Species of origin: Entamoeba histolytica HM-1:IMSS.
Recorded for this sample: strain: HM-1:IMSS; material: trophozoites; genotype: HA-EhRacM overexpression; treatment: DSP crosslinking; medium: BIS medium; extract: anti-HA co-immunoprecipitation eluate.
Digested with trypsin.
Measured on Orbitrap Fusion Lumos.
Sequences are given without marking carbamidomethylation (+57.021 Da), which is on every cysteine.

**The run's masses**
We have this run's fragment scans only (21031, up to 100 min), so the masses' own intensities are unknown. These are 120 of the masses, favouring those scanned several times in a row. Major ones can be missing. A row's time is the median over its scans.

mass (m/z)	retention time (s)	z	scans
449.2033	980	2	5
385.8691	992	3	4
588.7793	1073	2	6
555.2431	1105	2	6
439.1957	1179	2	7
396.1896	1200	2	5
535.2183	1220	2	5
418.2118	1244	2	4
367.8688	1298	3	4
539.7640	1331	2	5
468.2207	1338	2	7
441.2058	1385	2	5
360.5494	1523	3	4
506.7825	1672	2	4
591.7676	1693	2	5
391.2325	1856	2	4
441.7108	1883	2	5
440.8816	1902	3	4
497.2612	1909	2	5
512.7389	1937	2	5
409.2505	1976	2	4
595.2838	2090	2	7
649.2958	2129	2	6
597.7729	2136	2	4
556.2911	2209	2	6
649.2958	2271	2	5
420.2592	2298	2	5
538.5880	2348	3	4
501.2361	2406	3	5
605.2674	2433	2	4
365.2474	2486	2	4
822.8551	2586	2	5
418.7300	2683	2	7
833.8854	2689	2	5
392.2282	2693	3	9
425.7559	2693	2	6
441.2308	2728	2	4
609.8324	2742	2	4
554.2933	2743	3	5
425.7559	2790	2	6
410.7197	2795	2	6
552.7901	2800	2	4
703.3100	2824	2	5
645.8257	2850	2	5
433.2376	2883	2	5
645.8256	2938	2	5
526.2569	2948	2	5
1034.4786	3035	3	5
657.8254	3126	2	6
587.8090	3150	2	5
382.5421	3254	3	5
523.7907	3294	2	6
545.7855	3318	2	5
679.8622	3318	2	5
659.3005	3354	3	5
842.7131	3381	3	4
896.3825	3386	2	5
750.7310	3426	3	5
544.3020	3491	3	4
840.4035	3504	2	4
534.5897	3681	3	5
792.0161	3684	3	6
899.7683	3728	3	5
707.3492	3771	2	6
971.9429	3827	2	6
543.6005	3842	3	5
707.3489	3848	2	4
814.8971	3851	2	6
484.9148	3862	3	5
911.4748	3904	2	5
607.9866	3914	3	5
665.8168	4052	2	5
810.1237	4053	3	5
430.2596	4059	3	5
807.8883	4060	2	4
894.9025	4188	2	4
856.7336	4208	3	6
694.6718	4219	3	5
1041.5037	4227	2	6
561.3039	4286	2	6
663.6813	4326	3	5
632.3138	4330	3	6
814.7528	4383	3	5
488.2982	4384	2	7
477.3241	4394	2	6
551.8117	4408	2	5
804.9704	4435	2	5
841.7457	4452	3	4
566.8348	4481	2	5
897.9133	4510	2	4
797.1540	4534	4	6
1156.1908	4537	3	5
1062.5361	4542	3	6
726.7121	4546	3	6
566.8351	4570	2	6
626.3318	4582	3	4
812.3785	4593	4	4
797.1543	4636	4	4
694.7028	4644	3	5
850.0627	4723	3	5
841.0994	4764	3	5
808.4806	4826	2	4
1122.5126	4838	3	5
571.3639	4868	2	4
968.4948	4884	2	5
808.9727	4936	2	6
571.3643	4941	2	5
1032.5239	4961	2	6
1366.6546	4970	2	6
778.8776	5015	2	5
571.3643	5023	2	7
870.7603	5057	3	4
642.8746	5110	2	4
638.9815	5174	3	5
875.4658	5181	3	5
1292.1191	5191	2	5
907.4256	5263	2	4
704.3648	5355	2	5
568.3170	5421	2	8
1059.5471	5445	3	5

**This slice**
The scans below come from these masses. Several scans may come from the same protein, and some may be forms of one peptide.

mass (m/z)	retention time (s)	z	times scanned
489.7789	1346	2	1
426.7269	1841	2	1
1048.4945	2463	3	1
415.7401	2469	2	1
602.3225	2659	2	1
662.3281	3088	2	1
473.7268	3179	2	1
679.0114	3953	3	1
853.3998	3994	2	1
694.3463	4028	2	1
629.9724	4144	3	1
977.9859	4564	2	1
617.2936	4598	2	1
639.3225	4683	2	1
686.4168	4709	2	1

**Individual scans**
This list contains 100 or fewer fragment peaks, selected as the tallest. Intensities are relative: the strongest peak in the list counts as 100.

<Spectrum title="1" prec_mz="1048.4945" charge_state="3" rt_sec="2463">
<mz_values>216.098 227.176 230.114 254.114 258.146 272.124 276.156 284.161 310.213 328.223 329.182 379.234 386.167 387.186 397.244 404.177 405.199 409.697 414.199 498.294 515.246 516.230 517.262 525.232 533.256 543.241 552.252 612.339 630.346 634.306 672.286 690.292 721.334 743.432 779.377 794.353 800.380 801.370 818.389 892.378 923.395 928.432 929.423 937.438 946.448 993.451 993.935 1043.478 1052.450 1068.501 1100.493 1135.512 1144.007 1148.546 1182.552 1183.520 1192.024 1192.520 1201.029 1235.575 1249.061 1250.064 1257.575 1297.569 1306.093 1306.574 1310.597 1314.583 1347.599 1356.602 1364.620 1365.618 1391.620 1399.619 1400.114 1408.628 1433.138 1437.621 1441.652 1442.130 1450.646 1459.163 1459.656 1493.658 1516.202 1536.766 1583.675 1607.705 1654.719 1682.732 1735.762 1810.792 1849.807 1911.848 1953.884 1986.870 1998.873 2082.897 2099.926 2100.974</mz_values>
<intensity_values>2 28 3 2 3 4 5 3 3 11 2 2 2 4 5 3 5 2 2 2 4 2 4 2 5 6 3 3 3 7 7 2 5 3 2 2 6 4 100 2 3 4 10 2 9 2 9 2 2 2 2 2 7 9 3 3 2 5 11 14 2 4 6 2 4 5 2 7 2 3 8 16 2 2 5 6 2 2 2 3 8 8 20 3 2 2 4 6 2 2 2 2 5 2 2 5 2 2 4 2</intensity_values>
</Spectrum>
Putative IDs: {"LLTSTNLNSNVHNQNEESTTQPSTQEEK": "99%"}
Source protein: J domain-containing protein (EHI_155700, C4LWB9)
Ions assigned:
mz,ion
216.10,TN internal
227.18,b2
230.11,TQ internal
258.15,y2-H2O
276.16,y2
310.21,b3-H2O
328.22,b3
329.18,TNL internal
387.19,y3-H2O
397.24,b4-H2O
404.18,TSTN internal
405.20,y3
409.70,y7(2+)
414.20,TQPS internal
498.29,b5-H2O
515.25,y4-H2O
516.23,y4-NH3
533.26,y4
543.24,PSTQE internal
612.34,b6-H2O
630.35,b6
634.31,y5
672.29,PSTQEE internal
721.33,y6
743.43,b7
800.38,y7-H2O
801.37,y7-NH3
818.39,y7
928.43,y8-H2O
929.42,y8-NH3
946.45,y8
993.94,y17(2+)
1043.48,y18(2+)
1100.49,y19(2+)
1144.01,y20(2+)
1148.55,y10
1192.02,y21-H2O(2+)
1192.52,y21-NH3(2+)
1201.03,y21(2+)
1235.58,y11
1249.06,y22-NH3(2+)
1257.58,y22(2+)
1314.58,y23(2+)
1347.60,y12-NH3
1356.60,y24-NH3(2+)
1364.62,y12
1399.62,y25-H2O(2+)
1400.11,y25-NH3(2+)
1408.63,y25(2+)
1450.65,y26-NH3(2+)
1459.16,y26(2+)
1459.66,y26(2+) iso1
1493.66,y13
1536.77,b14
1607.71,y14
1735.76,y15
1849.81,y16
1986.87,y17

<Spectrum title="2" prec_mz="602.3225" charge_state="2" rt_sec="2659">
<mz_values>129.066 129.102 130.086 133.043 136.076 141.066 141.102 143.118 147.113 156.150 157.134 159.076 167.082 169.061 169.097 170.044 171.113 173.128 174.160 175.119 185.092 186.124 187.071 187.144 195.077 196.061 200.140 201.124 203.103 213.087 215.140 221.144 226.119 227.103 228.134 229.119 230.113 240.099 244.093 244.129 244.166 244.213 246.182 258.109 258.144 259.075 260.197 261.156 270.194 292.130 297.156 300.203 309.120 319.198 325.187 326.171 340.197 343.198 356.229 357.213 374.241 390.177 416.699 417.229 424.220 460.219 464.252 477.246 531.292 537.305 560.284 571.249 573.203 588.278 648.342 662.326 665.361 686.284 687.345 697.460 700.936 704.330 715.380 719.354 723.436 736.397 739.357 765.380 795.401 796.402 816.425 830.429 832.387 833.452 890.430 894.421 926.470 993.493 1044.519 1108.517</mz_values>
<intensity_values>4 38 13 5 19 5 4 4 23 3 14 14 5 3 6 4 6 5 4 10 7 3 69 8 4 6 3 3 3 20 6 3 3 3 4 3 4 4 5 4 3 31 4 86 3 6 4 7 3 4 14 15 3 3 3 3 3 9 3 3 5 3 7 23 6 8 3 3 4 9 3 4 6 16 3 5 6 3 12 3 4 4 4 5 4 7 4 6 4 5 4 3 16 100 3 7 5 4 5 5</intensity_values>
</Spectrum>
Putative IDs: {"GEAIPAQYQVK": "99%"}
Source protein: Uncharacterized protein (EHI_004580, C4LYR8)
Ions assigned:
mz,ion
129.10,y1-H2O
130.09,y1-NH3
136.08,immonium Y
141.10,PA-CO internal
147.11,y1
159.08,a2
169.06,b2-H2O
169.10,PA internal
187.07,b2
200.14,QV-CO internal
228.13,QV internal
230.11,a3
240.10,b3-H2O
246.18,y2
258.11,b3
292.13,QY internal
297.16,PAQ internal
356.23,y3-H2O
357.21,y3-NH3
374.24,y3
417.23,y7(2+)
460.22,PAQY internal
537.31,y4
588.28,PAQYQ internal
665.36,y5
687.35,PAQYQV internal
736.40,y6
816.43,y7-NH3
833.45,y7

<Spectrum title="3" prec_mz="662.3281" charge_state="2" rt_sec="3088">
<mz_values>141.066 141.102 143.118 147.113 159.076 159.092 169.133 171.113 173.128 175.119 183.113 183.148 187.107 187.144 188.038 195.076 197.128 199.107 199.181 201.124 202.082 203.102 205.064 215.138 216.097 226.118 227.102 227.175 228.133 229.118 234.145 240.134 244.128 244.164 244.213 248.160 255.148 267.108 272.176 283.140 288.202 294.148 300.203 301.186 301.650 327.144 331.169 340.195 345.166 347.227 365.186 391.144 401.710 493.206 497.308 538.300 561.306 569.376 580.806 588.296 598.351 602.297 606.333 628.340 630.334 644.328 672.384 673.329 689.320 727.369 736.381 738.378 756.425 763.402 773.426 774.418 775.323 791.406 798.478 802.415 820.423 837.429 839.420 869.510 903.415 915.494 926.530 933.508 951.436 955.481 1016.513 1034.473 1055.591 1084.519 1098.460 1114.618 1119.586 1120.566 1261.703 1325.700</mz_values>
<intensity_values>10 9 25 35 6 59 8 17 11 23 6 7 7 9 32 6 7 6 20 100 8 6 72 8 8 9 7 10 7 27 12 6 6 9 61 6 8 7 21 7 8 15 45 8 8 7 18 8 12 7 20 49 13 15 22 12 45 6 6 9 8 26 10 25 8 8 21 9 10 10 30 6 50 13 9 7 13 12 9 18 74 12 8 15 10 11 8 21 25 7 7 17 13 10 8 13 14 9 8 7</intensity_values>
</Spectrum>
Putative IDs: {"GM[+15.9949]WLGTTPVAM[+15.9949]K": "99%"}
Source protein: Protein kinase, putative (EHI_140330, C4M481)
Ions assigned:
mz,ion
141.07,b2-CH4SO
147.11,y1
159.09,immonium W
205.06,b2
294.15,y2
301.19,y3-CH4SO
327.14,b3-CH4SO
365.19,y3
391.14,b3
401.71,y8-H2O(2+)
497.31,y5-CH4SO
561.31,y5
598.35,y6-CH4SO
756.43,y8-CH4SO
763.40,y7
802.42,y8-H2O
820.42,y8
869.51,y9-CH4SO
915.49,y9-H2O
933.51,y9
1055.59,y10-CH4SO
1119.59,y10

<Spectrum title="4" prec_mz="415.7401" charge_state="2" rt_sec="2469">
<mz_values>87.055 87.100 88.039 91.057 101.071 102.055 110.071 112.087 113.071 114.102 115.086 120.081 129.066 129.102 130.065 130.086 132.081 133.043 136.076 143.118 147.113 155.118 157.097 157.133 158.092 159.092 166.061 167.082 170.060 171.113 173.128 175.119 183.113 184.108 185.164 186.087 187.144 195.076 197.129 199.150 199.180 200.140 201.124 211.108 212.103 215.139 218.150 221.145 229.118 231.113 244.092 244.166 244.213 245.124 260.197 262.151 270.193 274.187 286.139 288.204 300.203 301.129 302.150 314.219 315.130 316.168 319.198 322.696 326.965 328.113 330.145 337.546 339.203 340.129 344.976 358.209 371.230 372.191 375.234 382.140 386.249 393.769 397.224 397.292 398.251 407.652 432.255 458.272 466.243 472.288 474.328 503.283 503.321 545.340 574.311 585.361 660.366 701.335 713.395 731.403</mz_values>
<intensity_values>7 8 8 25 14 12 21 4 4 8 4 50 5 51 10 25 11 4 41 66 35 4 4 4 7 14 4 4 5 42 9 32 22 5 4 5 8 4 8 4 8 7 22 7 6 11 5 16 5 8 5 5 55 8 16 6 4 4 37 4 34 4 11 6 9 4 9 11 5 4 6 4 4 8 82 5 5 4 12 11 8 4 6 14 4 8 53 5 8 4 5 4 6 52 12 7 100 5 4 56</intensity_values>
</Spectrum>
Putative IDs: {"VADLGLSR": "99%"}
Source protein: Protein kinase, putative (EHI_140330, C4M481)
Ions assigned:
mz,ion
88.04,immonium D
112.09,immonium R-NH3
143.12,a2
158.09,y1-NH3
171.11,b2
175.12,y1
245.12,y2-NH3
262.15,y2
286.14,b3
358.21,y3-NH3
371.23,LGLS internal
375.23,y3
432.26,y4
545.34,y5
660.37,y6
713.40,y7-H2O
731.40,y7

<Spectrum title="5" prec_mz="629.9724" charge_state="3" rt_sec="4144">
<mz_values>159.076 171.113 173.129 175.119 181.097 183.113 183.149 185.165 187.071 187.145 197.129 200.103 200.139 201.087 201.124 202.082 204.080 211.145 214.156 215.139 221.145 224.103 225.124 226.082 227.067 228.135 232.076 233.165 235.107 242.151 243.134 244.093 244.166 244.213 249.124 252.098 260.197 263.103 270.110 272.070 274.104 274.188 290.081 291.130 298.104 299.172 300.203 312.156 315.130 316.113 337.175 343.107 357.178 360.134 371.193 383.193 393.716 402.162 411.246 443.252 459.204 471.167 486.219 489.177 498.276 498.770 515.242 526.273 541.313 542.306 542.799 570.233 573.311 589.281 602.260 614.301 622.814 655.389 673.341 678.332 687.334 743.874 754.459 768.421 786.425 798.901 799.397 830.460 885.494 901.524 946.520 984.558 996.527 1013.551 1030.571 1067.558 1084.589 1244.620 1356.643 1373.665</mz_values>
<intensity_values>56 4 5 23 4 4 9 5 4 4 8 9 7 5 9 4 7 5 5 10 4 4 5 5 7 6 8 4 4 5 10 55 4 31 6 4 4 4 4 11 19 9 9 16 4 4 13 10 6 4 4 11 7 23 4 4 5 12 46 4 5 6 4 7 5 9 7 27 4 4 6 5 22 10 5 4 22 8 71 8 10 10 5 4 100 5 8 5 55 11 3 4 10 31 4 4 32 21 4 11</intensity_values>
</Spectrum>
Putative IDs: {"SADQLECAQVLFDHVR": "99%"}
Source protein: J domain-containing protein (EHI_155700, C4LWB9)
Ions assigned:
mz,ion
159.08,b2
175.12,y1
187.07,AD internal
200.10,AQ internal
200.14,QV-CO internal
204.08,CA-CO internal
214.16,QL-CO internal
215.14,LE-CO internal
225.12,LE-H2O internal
228.14,QV internal
232.08,CA internal
235.11,FD-CO internal
242.15,QL internal
243.13,LE internal
244.09,DQ internal
263.10,FD internal
272.07,EC-H2O internal
274.10,b3
274.19,y2
290.08,EC internal
299.17,AQV internal
315.13,ADQ internal
337.18,y5(2+)
357.18,DQL internal
360.13,CAQ internal
371.19,QLE internal
393.72,y6(2+)
402.16,b4
411.25,y3
443.25,y7(2+)
459.20,CAQV internal
486.22,DQLE internal
489.18,ECAQ internal
498.28,y8-H2O(2+)
498.77,y8-NH3(2+)
515.24,b5
526.27,y4
542.80,y9(2+)
614.30,y10-NH3(2+)
622.81,y10(2+)
673.34,y5
678.33,y11-H2O(2+)
687.33,y11(2+)
743.87,y12(2+)
768.42,y6-H2O
786.43,y6
798.90,y13-H2O(2+)
799.40,y13-NH3(2+)
885.49,y7
996.53,y8-NH3
1013.55,y8
1067.56,y9-NH3
1084.59,y9
1244.62,y10
1356.64,y11-NH3
1373.67,y11

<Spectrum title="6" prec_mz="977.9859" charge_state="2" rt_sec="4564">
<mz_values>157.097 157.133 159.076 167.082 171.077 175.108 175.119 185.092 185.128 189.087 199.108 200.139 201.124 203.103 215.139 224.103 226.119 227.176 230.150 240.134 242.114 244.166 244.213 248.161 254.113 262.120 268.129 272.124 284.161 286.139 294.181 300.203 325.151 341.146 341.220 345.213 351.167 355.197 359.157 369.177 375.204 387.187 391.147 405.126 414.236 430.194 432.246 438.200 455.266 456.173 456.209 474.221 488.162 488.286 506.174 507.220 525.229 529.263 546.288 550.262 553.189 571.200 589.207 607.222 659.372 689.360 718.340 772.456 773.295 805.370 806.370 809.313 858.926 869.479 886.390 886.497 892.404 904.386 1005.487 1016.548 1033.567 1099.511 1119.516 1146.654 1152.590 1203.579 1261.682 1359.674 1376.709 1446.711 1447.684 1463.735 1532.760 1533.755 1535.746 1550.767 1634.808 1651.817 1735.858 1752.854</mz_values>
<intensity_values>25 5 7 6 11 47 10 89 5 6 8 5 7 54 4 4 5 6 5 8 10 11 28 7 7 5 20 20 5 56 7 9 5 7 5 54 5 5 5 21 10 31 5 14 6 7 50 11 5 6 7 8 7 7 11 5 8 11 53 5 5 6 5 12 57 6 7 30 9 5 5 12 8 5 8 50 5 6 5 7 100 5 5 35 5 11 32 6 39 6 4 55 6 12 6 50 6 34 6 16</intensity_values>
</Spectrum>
Putative IDs: {"TTTTSSDDIFNLLNSPTK": "99%"}
Source protein: J domain-containing protein (EHI_155700, C4LWB9)
Ions assigned:
mz,ion
171.08,TS-H2O internal
175.11,a2
185.09,b2-H2O
189.09,TS internal
199.11,PT internal
203.10,b2
227.18,LL internal
230.15,y2-H2O
248.16,y2
262.12,FN internal
286.14,b3-H2O
341.22,NLL internal
345.21,y3
375.20,IFN internal
387.19,b4-H2O
391.15,TSSD internal
405.13,SSDD internal
414.24,y4-H2O
432.25,y4
474.22,b5-H2O
488.29,IFNL internal
529.26,y5-NH3
546.29,y5
659.37,y6
772.46,y7
809.31,b8
869.48,y8-NH3
886.50,y8
904.39,b9-H2O
1016.55,y9-NH3
1033.57,y9
1146.65,y10
1261.68,y11
1359.67,y12-NH3
1376.71,y12
1446.71,y13-NH3
1463.74,y13
1532.76,y14-H2O
1533.76,y14-NH3
1550.77,y14
1634.81,y15-NH3
1651.82,y15
1735.86,y16-NH3
1752.85,y16

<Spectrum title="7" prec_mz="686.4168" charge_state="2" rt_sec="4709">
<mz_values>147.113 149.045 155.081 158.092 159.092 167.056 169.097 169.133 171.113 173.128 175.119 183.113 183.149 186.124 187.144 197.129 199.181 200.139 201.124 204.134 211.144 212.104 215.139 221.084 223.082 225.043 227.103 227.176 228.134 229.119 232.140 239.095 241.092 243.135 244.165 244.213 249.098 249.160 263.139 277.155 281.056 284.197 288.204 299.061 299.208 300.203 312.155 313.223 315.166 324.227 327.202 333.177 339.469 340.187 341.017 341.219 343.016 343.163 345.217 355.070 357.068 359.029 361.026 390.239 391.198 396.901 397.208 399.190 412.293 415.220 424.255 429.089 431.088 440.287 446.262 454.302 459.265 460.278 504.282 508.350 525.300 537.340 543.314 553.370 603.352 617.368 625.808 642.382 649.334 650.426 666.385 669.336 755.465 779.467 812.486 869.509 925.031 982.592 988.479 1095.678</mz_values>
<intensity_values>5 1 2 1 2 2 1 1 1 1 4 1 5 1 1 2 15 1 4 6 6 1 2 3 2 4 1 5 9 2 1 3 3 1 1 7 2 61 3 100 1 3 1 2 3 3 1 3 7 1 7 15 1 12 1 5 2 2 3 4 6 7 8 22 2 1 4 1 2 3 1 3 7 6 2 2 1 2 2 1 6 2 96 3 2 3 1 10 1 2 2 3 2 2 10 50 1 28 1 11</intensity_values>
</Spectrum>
Putative IDs: {"IYIIGGLVPIEGK": "99%"}
Source protein: Protein kinase, putative (EHI_140330, C4M481)
Ions assigned:
mz,ion
147.11,y1
169.13,VP-CO internal
171.11,IG internal
183.15,PI-CO internal
186.12,y2-H2O
197.13,VP internal
199.18,II-CO internal
204.13,y2
211.14,PI internal
215.14,IE-CO internal
227.18,II internal
228.13,IGG internal
243.14,IE internal
249.16,a2
277.16,b2
284.20,IIG internal
315.17,y3-H2O
327.20,GGLV internal
333.18,y3
340.19,PIE internal
341.22,IIGG internal
390.24,b3
397.21,PIEG internal
446.26,y4
525.30,y5-H2O
543.31,y5
617.37,b6
642.38,y6
755.47,y7
812.49,y8
869.51,y9
982.59,y10
1095.68,y11

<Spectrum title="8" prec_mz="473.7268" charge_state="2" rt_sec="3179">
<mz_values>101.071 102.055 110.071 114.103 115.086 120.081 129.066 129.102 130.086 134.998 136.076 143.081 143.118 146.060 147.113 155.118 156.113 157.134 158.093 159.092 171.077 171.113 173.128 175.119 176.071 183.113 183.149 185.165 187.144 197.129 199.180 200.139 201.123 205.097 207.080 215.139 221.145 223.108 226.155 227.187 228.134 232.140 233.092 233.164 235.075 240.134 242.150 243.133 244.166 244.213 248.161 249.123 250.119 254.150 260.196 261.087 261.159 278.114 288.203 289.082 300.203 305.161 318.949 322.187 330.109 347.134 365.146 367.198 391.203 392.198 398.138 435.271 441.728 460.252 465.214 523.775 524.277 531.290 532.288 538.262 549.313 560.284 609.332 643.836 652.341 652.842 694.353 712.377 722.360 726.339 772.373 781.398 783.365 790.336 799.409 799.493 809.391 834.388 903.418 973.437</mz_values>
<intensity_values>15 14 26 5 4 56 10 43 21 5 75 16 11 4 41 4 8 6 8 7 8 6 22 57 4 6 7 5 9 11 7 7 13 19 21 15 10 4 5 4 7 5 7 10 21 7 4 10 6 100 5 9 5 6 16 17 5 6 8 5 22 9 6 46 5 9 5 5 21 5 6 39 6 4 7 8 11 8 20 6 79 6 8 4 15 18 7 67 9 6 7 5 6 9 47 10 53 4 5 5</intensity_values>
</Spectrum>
Putative IDs: {"M[+15.9949]SYNIFR": "99%"}
Source protein: J domain-containing protein (EHI_155700, C4LWB9)
Ions assigned:
mz,ion
120.08,immonium F
136.08,immonium Y
158.09,y1-NH3
171.08,b2-CH4SO
175.12,y1
207.08,a2
235.08,b2
305.16,y2-NH3
322.19,y2
347.13,SYN-H2O internal
365.15,SYN internal
391.20,y6-H2O(2+)
398.14,b3
435.27,y3
441.73,precursor-CH4SO(2+)
465.21,precursor-NH3(2+)
532.29,y4-NH3
538.26,YNIF internal
549.31,y4
712.38,y5
781.40,y6-H2O
799.41,y6

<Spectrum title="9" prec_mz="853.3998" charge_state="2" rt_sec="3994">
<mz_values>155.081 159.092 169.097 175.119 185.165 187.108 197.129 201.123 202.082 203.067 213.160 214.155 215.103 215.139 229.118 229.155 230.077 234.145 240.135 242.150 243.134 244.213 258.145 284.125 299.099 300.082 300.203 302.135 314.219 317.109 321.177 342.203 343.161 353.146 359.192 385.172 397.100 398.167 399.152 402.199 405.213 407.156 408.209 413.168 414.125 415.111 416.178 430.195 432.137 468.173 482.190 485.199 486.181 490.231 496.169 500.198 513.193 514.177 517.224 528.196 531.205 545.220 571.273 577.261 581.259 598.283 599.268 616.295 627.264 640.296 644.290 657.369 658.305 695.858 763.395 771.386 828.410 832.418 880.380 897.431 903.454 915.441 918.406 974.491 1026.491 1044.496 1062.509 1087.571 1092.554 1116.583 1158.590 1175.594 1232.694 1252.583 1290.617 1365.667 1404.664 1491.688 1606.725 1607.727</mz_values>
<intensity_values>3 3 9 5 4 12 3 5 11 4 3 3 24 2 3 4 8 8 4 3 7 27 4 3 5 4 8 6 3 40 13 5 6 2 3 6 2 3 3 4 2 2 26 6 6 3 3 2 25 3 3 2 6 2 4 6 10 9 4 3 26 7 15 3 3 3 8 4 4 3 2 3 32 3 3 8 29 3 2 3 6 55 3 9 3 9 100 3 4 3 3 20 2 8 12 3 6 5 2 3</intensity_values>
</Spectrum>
Putative IDs: {"VDSNDIFSGLSYSSSK": "99%"}
Source protein: J domain-containing protein (EHI_155700, C4LWB9)
Ions assigned:
mz,ion
187.11,a2
201.12,LS internal
202.08,SN internal
203.07,DS internal
215.10,b2
229.12,DI internal
230.08,ND internal
234.15,y2
240.14,SGL-H2O internal
258.15,SGL internal
284.13,b3-H2O
299.10,DSN-H2O internal
302.14,b3
317.11,DSN internal
321.18,y3
343.16,NDI internal
398.17,b4-H2O
399.15,b4-NH3
405.21,IFSG internal
408.21,y4
416.18,b4
430.20,SNDI internal
432.14,DSND internal
490.23,NDIF internal
513.19,b5-H2O
514.18,b5-NH3
531.21,b5
571.27,y5
616.30,a6
627.26,b6-NH3
640.30,y6-H2O
644.29,b6
658.31,y6
771.39,y7
828.41,y8
897.43,y9-H2O
915.44,y9
1044.50,y10-H2O
1062.51,y10
1175.59,y11
1290.62,y12
1404.66,y13
1491.69,y14
1606.73,y15
1607.73,y15 iso1

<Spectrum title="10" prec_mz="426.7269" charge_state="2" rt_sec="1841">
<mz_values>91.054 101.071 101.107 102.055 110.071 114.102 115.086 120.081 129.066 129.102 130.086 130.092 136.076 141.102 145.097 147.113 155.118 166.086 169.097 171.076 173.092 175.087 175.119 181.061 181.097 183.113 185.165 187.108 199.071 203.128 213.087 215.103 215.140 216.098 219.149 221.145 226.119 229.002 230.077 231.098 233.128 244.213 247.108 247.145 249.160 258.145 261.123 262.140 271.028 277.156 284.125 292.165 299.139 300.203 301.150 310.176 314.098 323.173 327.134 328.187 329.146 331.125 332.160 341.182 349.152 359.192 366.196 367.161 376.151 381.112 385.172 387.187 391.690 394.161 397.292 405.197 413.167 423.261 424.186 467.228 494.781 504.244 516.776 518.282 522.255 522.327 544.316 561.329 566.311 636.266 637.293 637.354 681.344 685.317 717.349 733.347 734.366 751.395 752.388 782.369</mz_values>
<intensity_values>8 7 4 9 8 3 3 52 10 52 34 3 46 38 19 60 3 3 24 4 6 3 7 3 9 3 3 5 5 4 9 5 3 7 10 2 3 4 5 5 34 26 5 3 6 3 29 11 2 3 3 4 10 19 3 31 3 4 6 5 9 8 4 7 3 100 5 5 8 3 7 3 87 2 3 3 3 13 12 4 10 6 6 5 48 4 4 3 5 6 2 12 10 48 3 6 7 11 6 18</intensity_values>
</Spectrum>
Putative IDs: {"TNDVIYK": "99%"}
Source protein: Uncharacterized protein (EHI_004580, C4LYR8)
Ions assigned:
mz,ion
101.11,immonium K
129.10,y1-H2O
130.09,y1-NH3
136.08,immonium Y
147.11,y1
199.07,b2-NH3
216.10,b2
292.17,y2-H2O
310.18,y2
314.10,b3-NH3
328.19,DVI internal
329.15,NDV internal
331.13,b3
413.17,b4-NH3
423.26,y3
522.33,y4
637.35,y5
734.37,y6-NH3
751.40,y6
Probably mixed in: APYYPDK, charge 2, m/z 427.21; its peaks: b2 169.10, y2 262.14, b3 332.16, y3 359.19, y4 522.26, y5 685.32, y6 782.37

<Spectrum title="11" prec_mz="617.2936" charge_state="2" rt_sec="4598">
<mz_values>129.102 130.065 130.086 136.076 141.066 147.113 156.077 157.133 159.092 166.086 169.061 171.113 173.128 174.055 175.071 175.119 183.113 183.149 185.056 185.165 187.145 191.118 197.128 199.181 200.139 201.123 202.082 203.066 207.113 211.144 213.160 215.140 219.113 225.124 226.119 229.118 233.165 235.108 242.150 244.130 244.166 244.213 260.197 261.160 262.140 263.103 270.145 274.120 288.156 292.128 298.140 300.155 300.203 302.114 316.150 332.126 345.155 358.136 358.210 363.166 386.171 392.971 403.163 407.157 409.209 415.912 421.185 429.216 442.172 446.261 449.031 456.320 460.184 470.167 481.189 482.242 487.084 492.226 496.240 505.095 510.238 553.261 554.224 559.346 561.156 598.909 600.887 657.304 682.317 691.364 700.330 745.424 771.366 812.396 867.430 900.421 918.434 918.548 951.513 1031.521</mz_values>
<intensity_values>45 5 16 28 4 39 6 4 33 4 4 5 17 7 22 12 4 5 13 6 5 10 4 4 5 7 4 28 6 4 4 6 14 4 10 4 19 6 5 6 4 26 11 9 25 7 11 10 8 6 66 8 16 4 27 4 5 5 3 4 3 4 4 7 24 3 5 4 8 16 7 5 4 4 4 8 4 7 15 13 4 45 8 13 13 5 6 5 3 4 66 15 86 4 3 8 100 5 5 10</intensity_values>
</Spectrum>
Putative IDs: {"DSIFAFGSFDK": "99%"}
Source protein: Protein kinase, putative (EHI_140330, C4M481)
Ions assigned:
mz,ion
129.10,y1-H2O
130.09,y1-NH3
147.11,y1
173.13,SI-CO internal
175.07,a2
183.11,SI-H2O internal
185.06,b2-H2O
191.12,FA-CO internal
201.12,SI internal
203.07,b2
207.11,SF-CO internal
219.11,FA internal
233.17,IF-CO internal
235.11,SF internal
244.13,y2-H2O
261.16,IF internal
262.14,y2
263.10,FD internal
274.12,FGS-H2O internal
288.16,a3
292.13,FGS internal
298.14,b3-H2O
316.15,b3
363.17,AFGS internal
407.16,GSFD internal
409.21,y3
496.24,y4
553.26,y5
682.32,y6-H2O
700.33,y6
771.37,y7
900.42,y8-H2O
918.43,y8
1031.52,y9

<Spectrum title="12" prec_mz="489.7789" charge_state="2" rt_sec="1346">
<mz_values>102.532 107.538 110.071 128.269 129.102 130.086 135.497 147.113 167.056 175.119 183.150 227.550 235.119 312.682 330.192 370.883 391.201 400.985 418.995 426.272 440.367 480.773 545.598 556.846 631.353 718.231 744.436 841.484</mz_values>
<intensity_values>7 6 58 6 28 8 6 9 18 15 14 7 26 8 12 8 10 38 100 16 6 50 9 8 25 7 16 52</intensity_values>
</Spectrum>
Putative IDs: {"HPIQTINR": "99%"}
Source protein: Protein kinase, putative (EHI_140330, C4M481)
Ions assigned:
mz,ion
110.07,immonium H
175.12,y1
235.12,b2
330.19,b3-H2O
480.77,precursor-H2O(2+)
631.35,y5
744.44,y6
841.48,y7

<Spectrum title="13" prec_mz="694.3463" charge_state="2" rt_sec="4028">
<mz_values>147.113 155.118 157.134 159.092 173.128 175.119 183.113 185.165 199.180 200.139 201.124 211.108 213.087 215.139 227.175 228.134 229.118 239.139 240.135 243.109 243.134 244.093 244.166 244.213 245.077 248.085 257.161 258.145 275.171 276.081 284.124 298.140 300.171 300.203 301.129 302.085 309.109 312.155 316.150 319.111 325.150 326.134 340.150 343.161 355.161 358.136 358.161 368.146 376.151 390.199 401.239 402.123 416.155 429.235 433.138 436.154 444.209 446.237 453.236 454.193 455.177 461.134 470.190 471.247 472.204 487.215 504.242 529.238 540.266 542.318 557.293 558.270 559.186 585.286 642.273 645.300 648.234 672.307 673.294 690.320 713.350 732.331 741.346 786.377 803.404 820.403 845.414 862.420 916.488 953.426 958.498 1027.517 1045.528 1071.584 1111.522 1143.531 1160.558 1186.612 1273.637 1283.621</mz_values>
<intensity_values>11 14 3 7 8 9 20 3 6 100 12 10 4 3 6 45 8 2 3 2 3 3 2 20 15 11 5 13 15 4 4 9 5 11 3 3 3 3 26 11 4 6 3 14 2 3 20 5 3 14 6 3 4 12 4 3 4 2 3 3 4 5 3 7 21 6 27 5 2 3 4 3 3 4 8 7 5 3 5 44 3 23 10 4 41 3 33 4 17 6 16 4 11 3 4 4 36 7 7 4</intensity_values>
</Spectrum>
Putative IDs: {"NLDEILWNDQK": "99%"}
Source protein: J domain-containing protein (EHI_155700, C4LWB9)
Ions assigned:
mz,ion
147.11,y1
159.09,immonium W
199.18,IL-CO internal
200.14,a2
201.12,LD-CO internal
211.11,b2-NH3
215.14,EI-CO internal
227.18,IL internal
228.13,b2
229.12,LD internal
243.13,EI internal
244.09,DQ internal
245.08,DE internal
257.16,y2-H2O
258.15,y2-NH3
275.17,y2
300.17,LW internal
301.13,WN internal
325.15,b3-H2O
326.13,b3-NH3
340.15,LDE-H2O internal
343.16,b3
358.14,NDQ internal
358.16,LDE internal
390.20,y3
416.16,WND internal
444.21,a4
454.19,b4-H2O
455.18,b4-NH3
471.25,LDEI internal
472.20,b4
487.22,y4-NH3
504.24,y4
529.24,LWND internal
557.29,a5
585.29,b5
672.31,y5-H2O
673.29,y5-NH3
690.32,y5
786.38,y6-NH3
803.40,y6
916.49,y7
1027.52,y8-H2O
1045.53,y8
1143.53,y9-NH3
1160.56,y9
1273.64,y10

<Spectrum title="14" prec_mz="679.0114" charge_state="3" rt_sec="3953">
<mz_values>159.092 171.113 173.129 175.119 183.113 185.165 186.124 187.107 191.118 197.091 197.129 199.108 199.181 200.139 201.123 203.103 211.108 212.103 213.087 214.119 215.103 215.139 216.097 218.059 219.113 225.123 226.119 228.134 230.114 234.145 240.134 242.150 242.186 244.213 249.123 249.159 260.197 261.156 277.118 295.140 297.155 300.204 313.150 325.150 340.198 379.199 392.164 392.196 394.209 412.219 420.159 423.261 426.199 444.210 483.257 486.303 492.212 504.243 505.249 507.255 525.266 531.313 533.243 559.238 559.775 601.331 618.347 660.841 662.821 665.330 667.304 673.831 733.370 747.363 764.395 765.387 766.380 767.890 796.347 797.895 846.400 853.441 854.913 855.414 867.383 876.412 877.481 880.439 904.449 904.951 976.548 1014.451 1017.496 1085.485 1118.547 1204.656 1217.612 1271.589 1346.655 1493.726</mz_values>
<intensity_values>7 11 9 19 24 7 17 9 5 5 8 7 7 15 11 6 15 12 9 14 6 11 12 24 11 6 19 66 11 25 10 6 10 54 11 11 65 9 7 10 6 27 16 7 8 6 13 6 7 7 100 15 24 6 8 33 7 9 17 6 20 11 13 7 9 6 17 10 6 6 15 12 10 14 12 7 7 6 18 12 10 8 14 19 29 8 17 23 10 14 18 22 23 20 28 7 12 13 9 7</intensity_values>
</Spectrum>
Putative IDs: {"INVNTFEVTHFDSPSLSK": "99%"}
Source protein: Protein kinase, putative (EHI_140330, C4M481)
Ions assigned:
mz,ion
200.14,a2
211.11,b2-NH3
228.13,b2
234.15,y2
492.21,NTFE internal
525.27,b5-NH3
531.31,y5
559.78,y10(2+)
618.35,y6
673.83,y12(2+)
733.37,y7
747.36,y13(2+)
797.90,y14(2+)
846.40,y15-NH3(2+)
854.91,y15(2+)
855.41,y15(2+) iso1
880.44,y8
904.45,y16(2+)
904.95,y16(2+) iso1
1017.50,y9
1118.55,y10
1217.61,y11
1346.66,y12
1493.73,y13

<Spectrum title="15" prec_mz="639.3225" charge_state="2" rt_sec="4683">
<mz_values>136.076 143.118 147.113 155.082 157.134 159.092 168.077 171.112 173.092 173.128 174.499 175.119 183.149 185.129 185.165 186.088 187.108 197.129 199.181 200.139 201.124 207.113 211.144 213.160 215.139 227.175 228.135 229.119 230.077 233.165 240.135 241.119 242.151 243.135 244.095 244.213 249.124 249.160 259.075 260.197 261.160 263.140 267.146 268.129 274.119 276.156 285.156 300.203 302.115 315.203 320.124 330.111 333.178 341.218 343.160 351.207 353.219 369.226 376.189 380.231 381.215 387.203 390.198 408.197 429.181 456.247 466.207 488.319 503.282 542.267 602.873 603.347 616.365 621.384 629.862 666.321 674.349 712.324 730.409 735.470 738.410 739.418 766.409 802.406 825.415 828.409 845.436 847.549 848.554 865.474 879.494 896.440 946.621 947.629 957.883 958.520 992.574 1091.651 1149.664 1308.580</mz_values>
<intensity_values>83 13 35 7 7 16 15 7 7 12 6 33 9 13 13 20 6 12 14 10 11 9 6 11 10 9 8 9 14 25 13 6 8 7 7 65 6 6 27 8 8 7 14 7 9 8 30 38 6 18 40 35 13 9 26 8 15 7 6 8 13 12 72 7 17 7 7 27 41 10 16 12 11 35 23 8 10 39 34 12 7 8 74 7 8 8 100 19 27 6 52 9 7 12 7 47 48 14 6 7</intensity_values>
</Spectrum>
Putative IDs: {"GDFLDNLIGGEK": "99%"}
Source protein: J domain-containing protein (EHI_155700, C4LWB9)
Ions assigned:
mz,ion
147.11,y1
228.14,IGG internal
244.10,GGE internal
276.16,y2
302.12,b3-H2O
320.12,b3
333.18,y3
341.22,NLI internal
343.16,LDN internal
376.19,DFL internal
390.20,y4
456.25,LDNL internal
503.28,y5
616.37,y6
730.41,y7
828.41,y8-NH3
845.44,y8
958.52,y9
Probably mixed in: QGVIIYDLLSR, charge 2, m/z 638.87; its peaks: y1 175.12, b2 186.09, b3 285.16, y4 488.32, y5 603.35, y6 766.41, y7 879.49, y8 992.57, y9 1091.65

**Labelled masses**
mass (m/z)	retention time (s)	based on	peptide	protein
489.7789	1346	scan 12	HPIQTINR	Protein kinase, putative (C4M481)
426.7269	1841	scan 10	TNDVIYK	Uncharacterized protein (C4LYR8)
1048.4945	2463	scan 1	LLTSTNLNSNVHNQNEESTTQPSTQEEK	J domain-containing protein (C4LWB9)
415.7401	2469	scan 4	VADLGLSR	Protein kinase, putative (C4M481)
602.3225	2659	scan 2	GEAIPAQYQVK	Uncharacterized protein (C4LYR8)
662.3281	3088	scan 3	GM[+15.9949]WLGTTPVAM[+15.9949]K	Protein kinase, putative (C4M481)
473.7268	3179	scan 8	M[+15.9949]SYNIFR	J domain-containing protein (C4LWB9)
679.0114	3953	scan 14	INVNTFEVTHFDSPSLSK	Protein kinase, putative (C4M481)
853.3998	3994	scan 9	VDSNDIFSGLSYSSSK	J domain-containing protein (C4LWB9)
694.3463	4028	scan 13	NLDEILWNDQK	J domain-containing protein (C4LWB9)
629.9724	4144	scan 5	SADQLECAQVLFDHVR	J domain-containing protein (C4LWB9)
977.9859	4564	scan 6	TTTTSSDDIFNLLNSPTK	J domain-containing protein (C4LWB9)
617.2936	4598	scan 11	DSIFAFGSFDK	Protein kinase, putative (C4M481)
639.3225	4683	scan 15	GDFLDNLIGGEK	J domain-containing protein (C4LWB9)
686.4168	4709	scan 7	IYIIGGLVPIEGK	Protein kinase, putative (C4M481)

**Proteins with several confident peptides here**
- Scans 1, 5, 6, 8, 9, 13 and 15: 7 peptides of J domain-containing protein (EHI_155700, C4LWB9). These scans cover residues 52-69, 145-160, 229-256, 283-294, 338-348 and 383-405 of its 410 residues.
- Scans 2 and 10: 2 peptides of Uncharacterized protein (EHI_004580, C4LYR8). These scans cover residues 14-31 of its 187 residues.
- Scans 3, 4, 7, 11, 12 and 14: 6 peptides of Protein kinase, putative (EHI_140330, C4M481). These scans cover residues 111-128, 141-153, 293-303, 443-454, 572-579 and 660-667 of its 756 residues.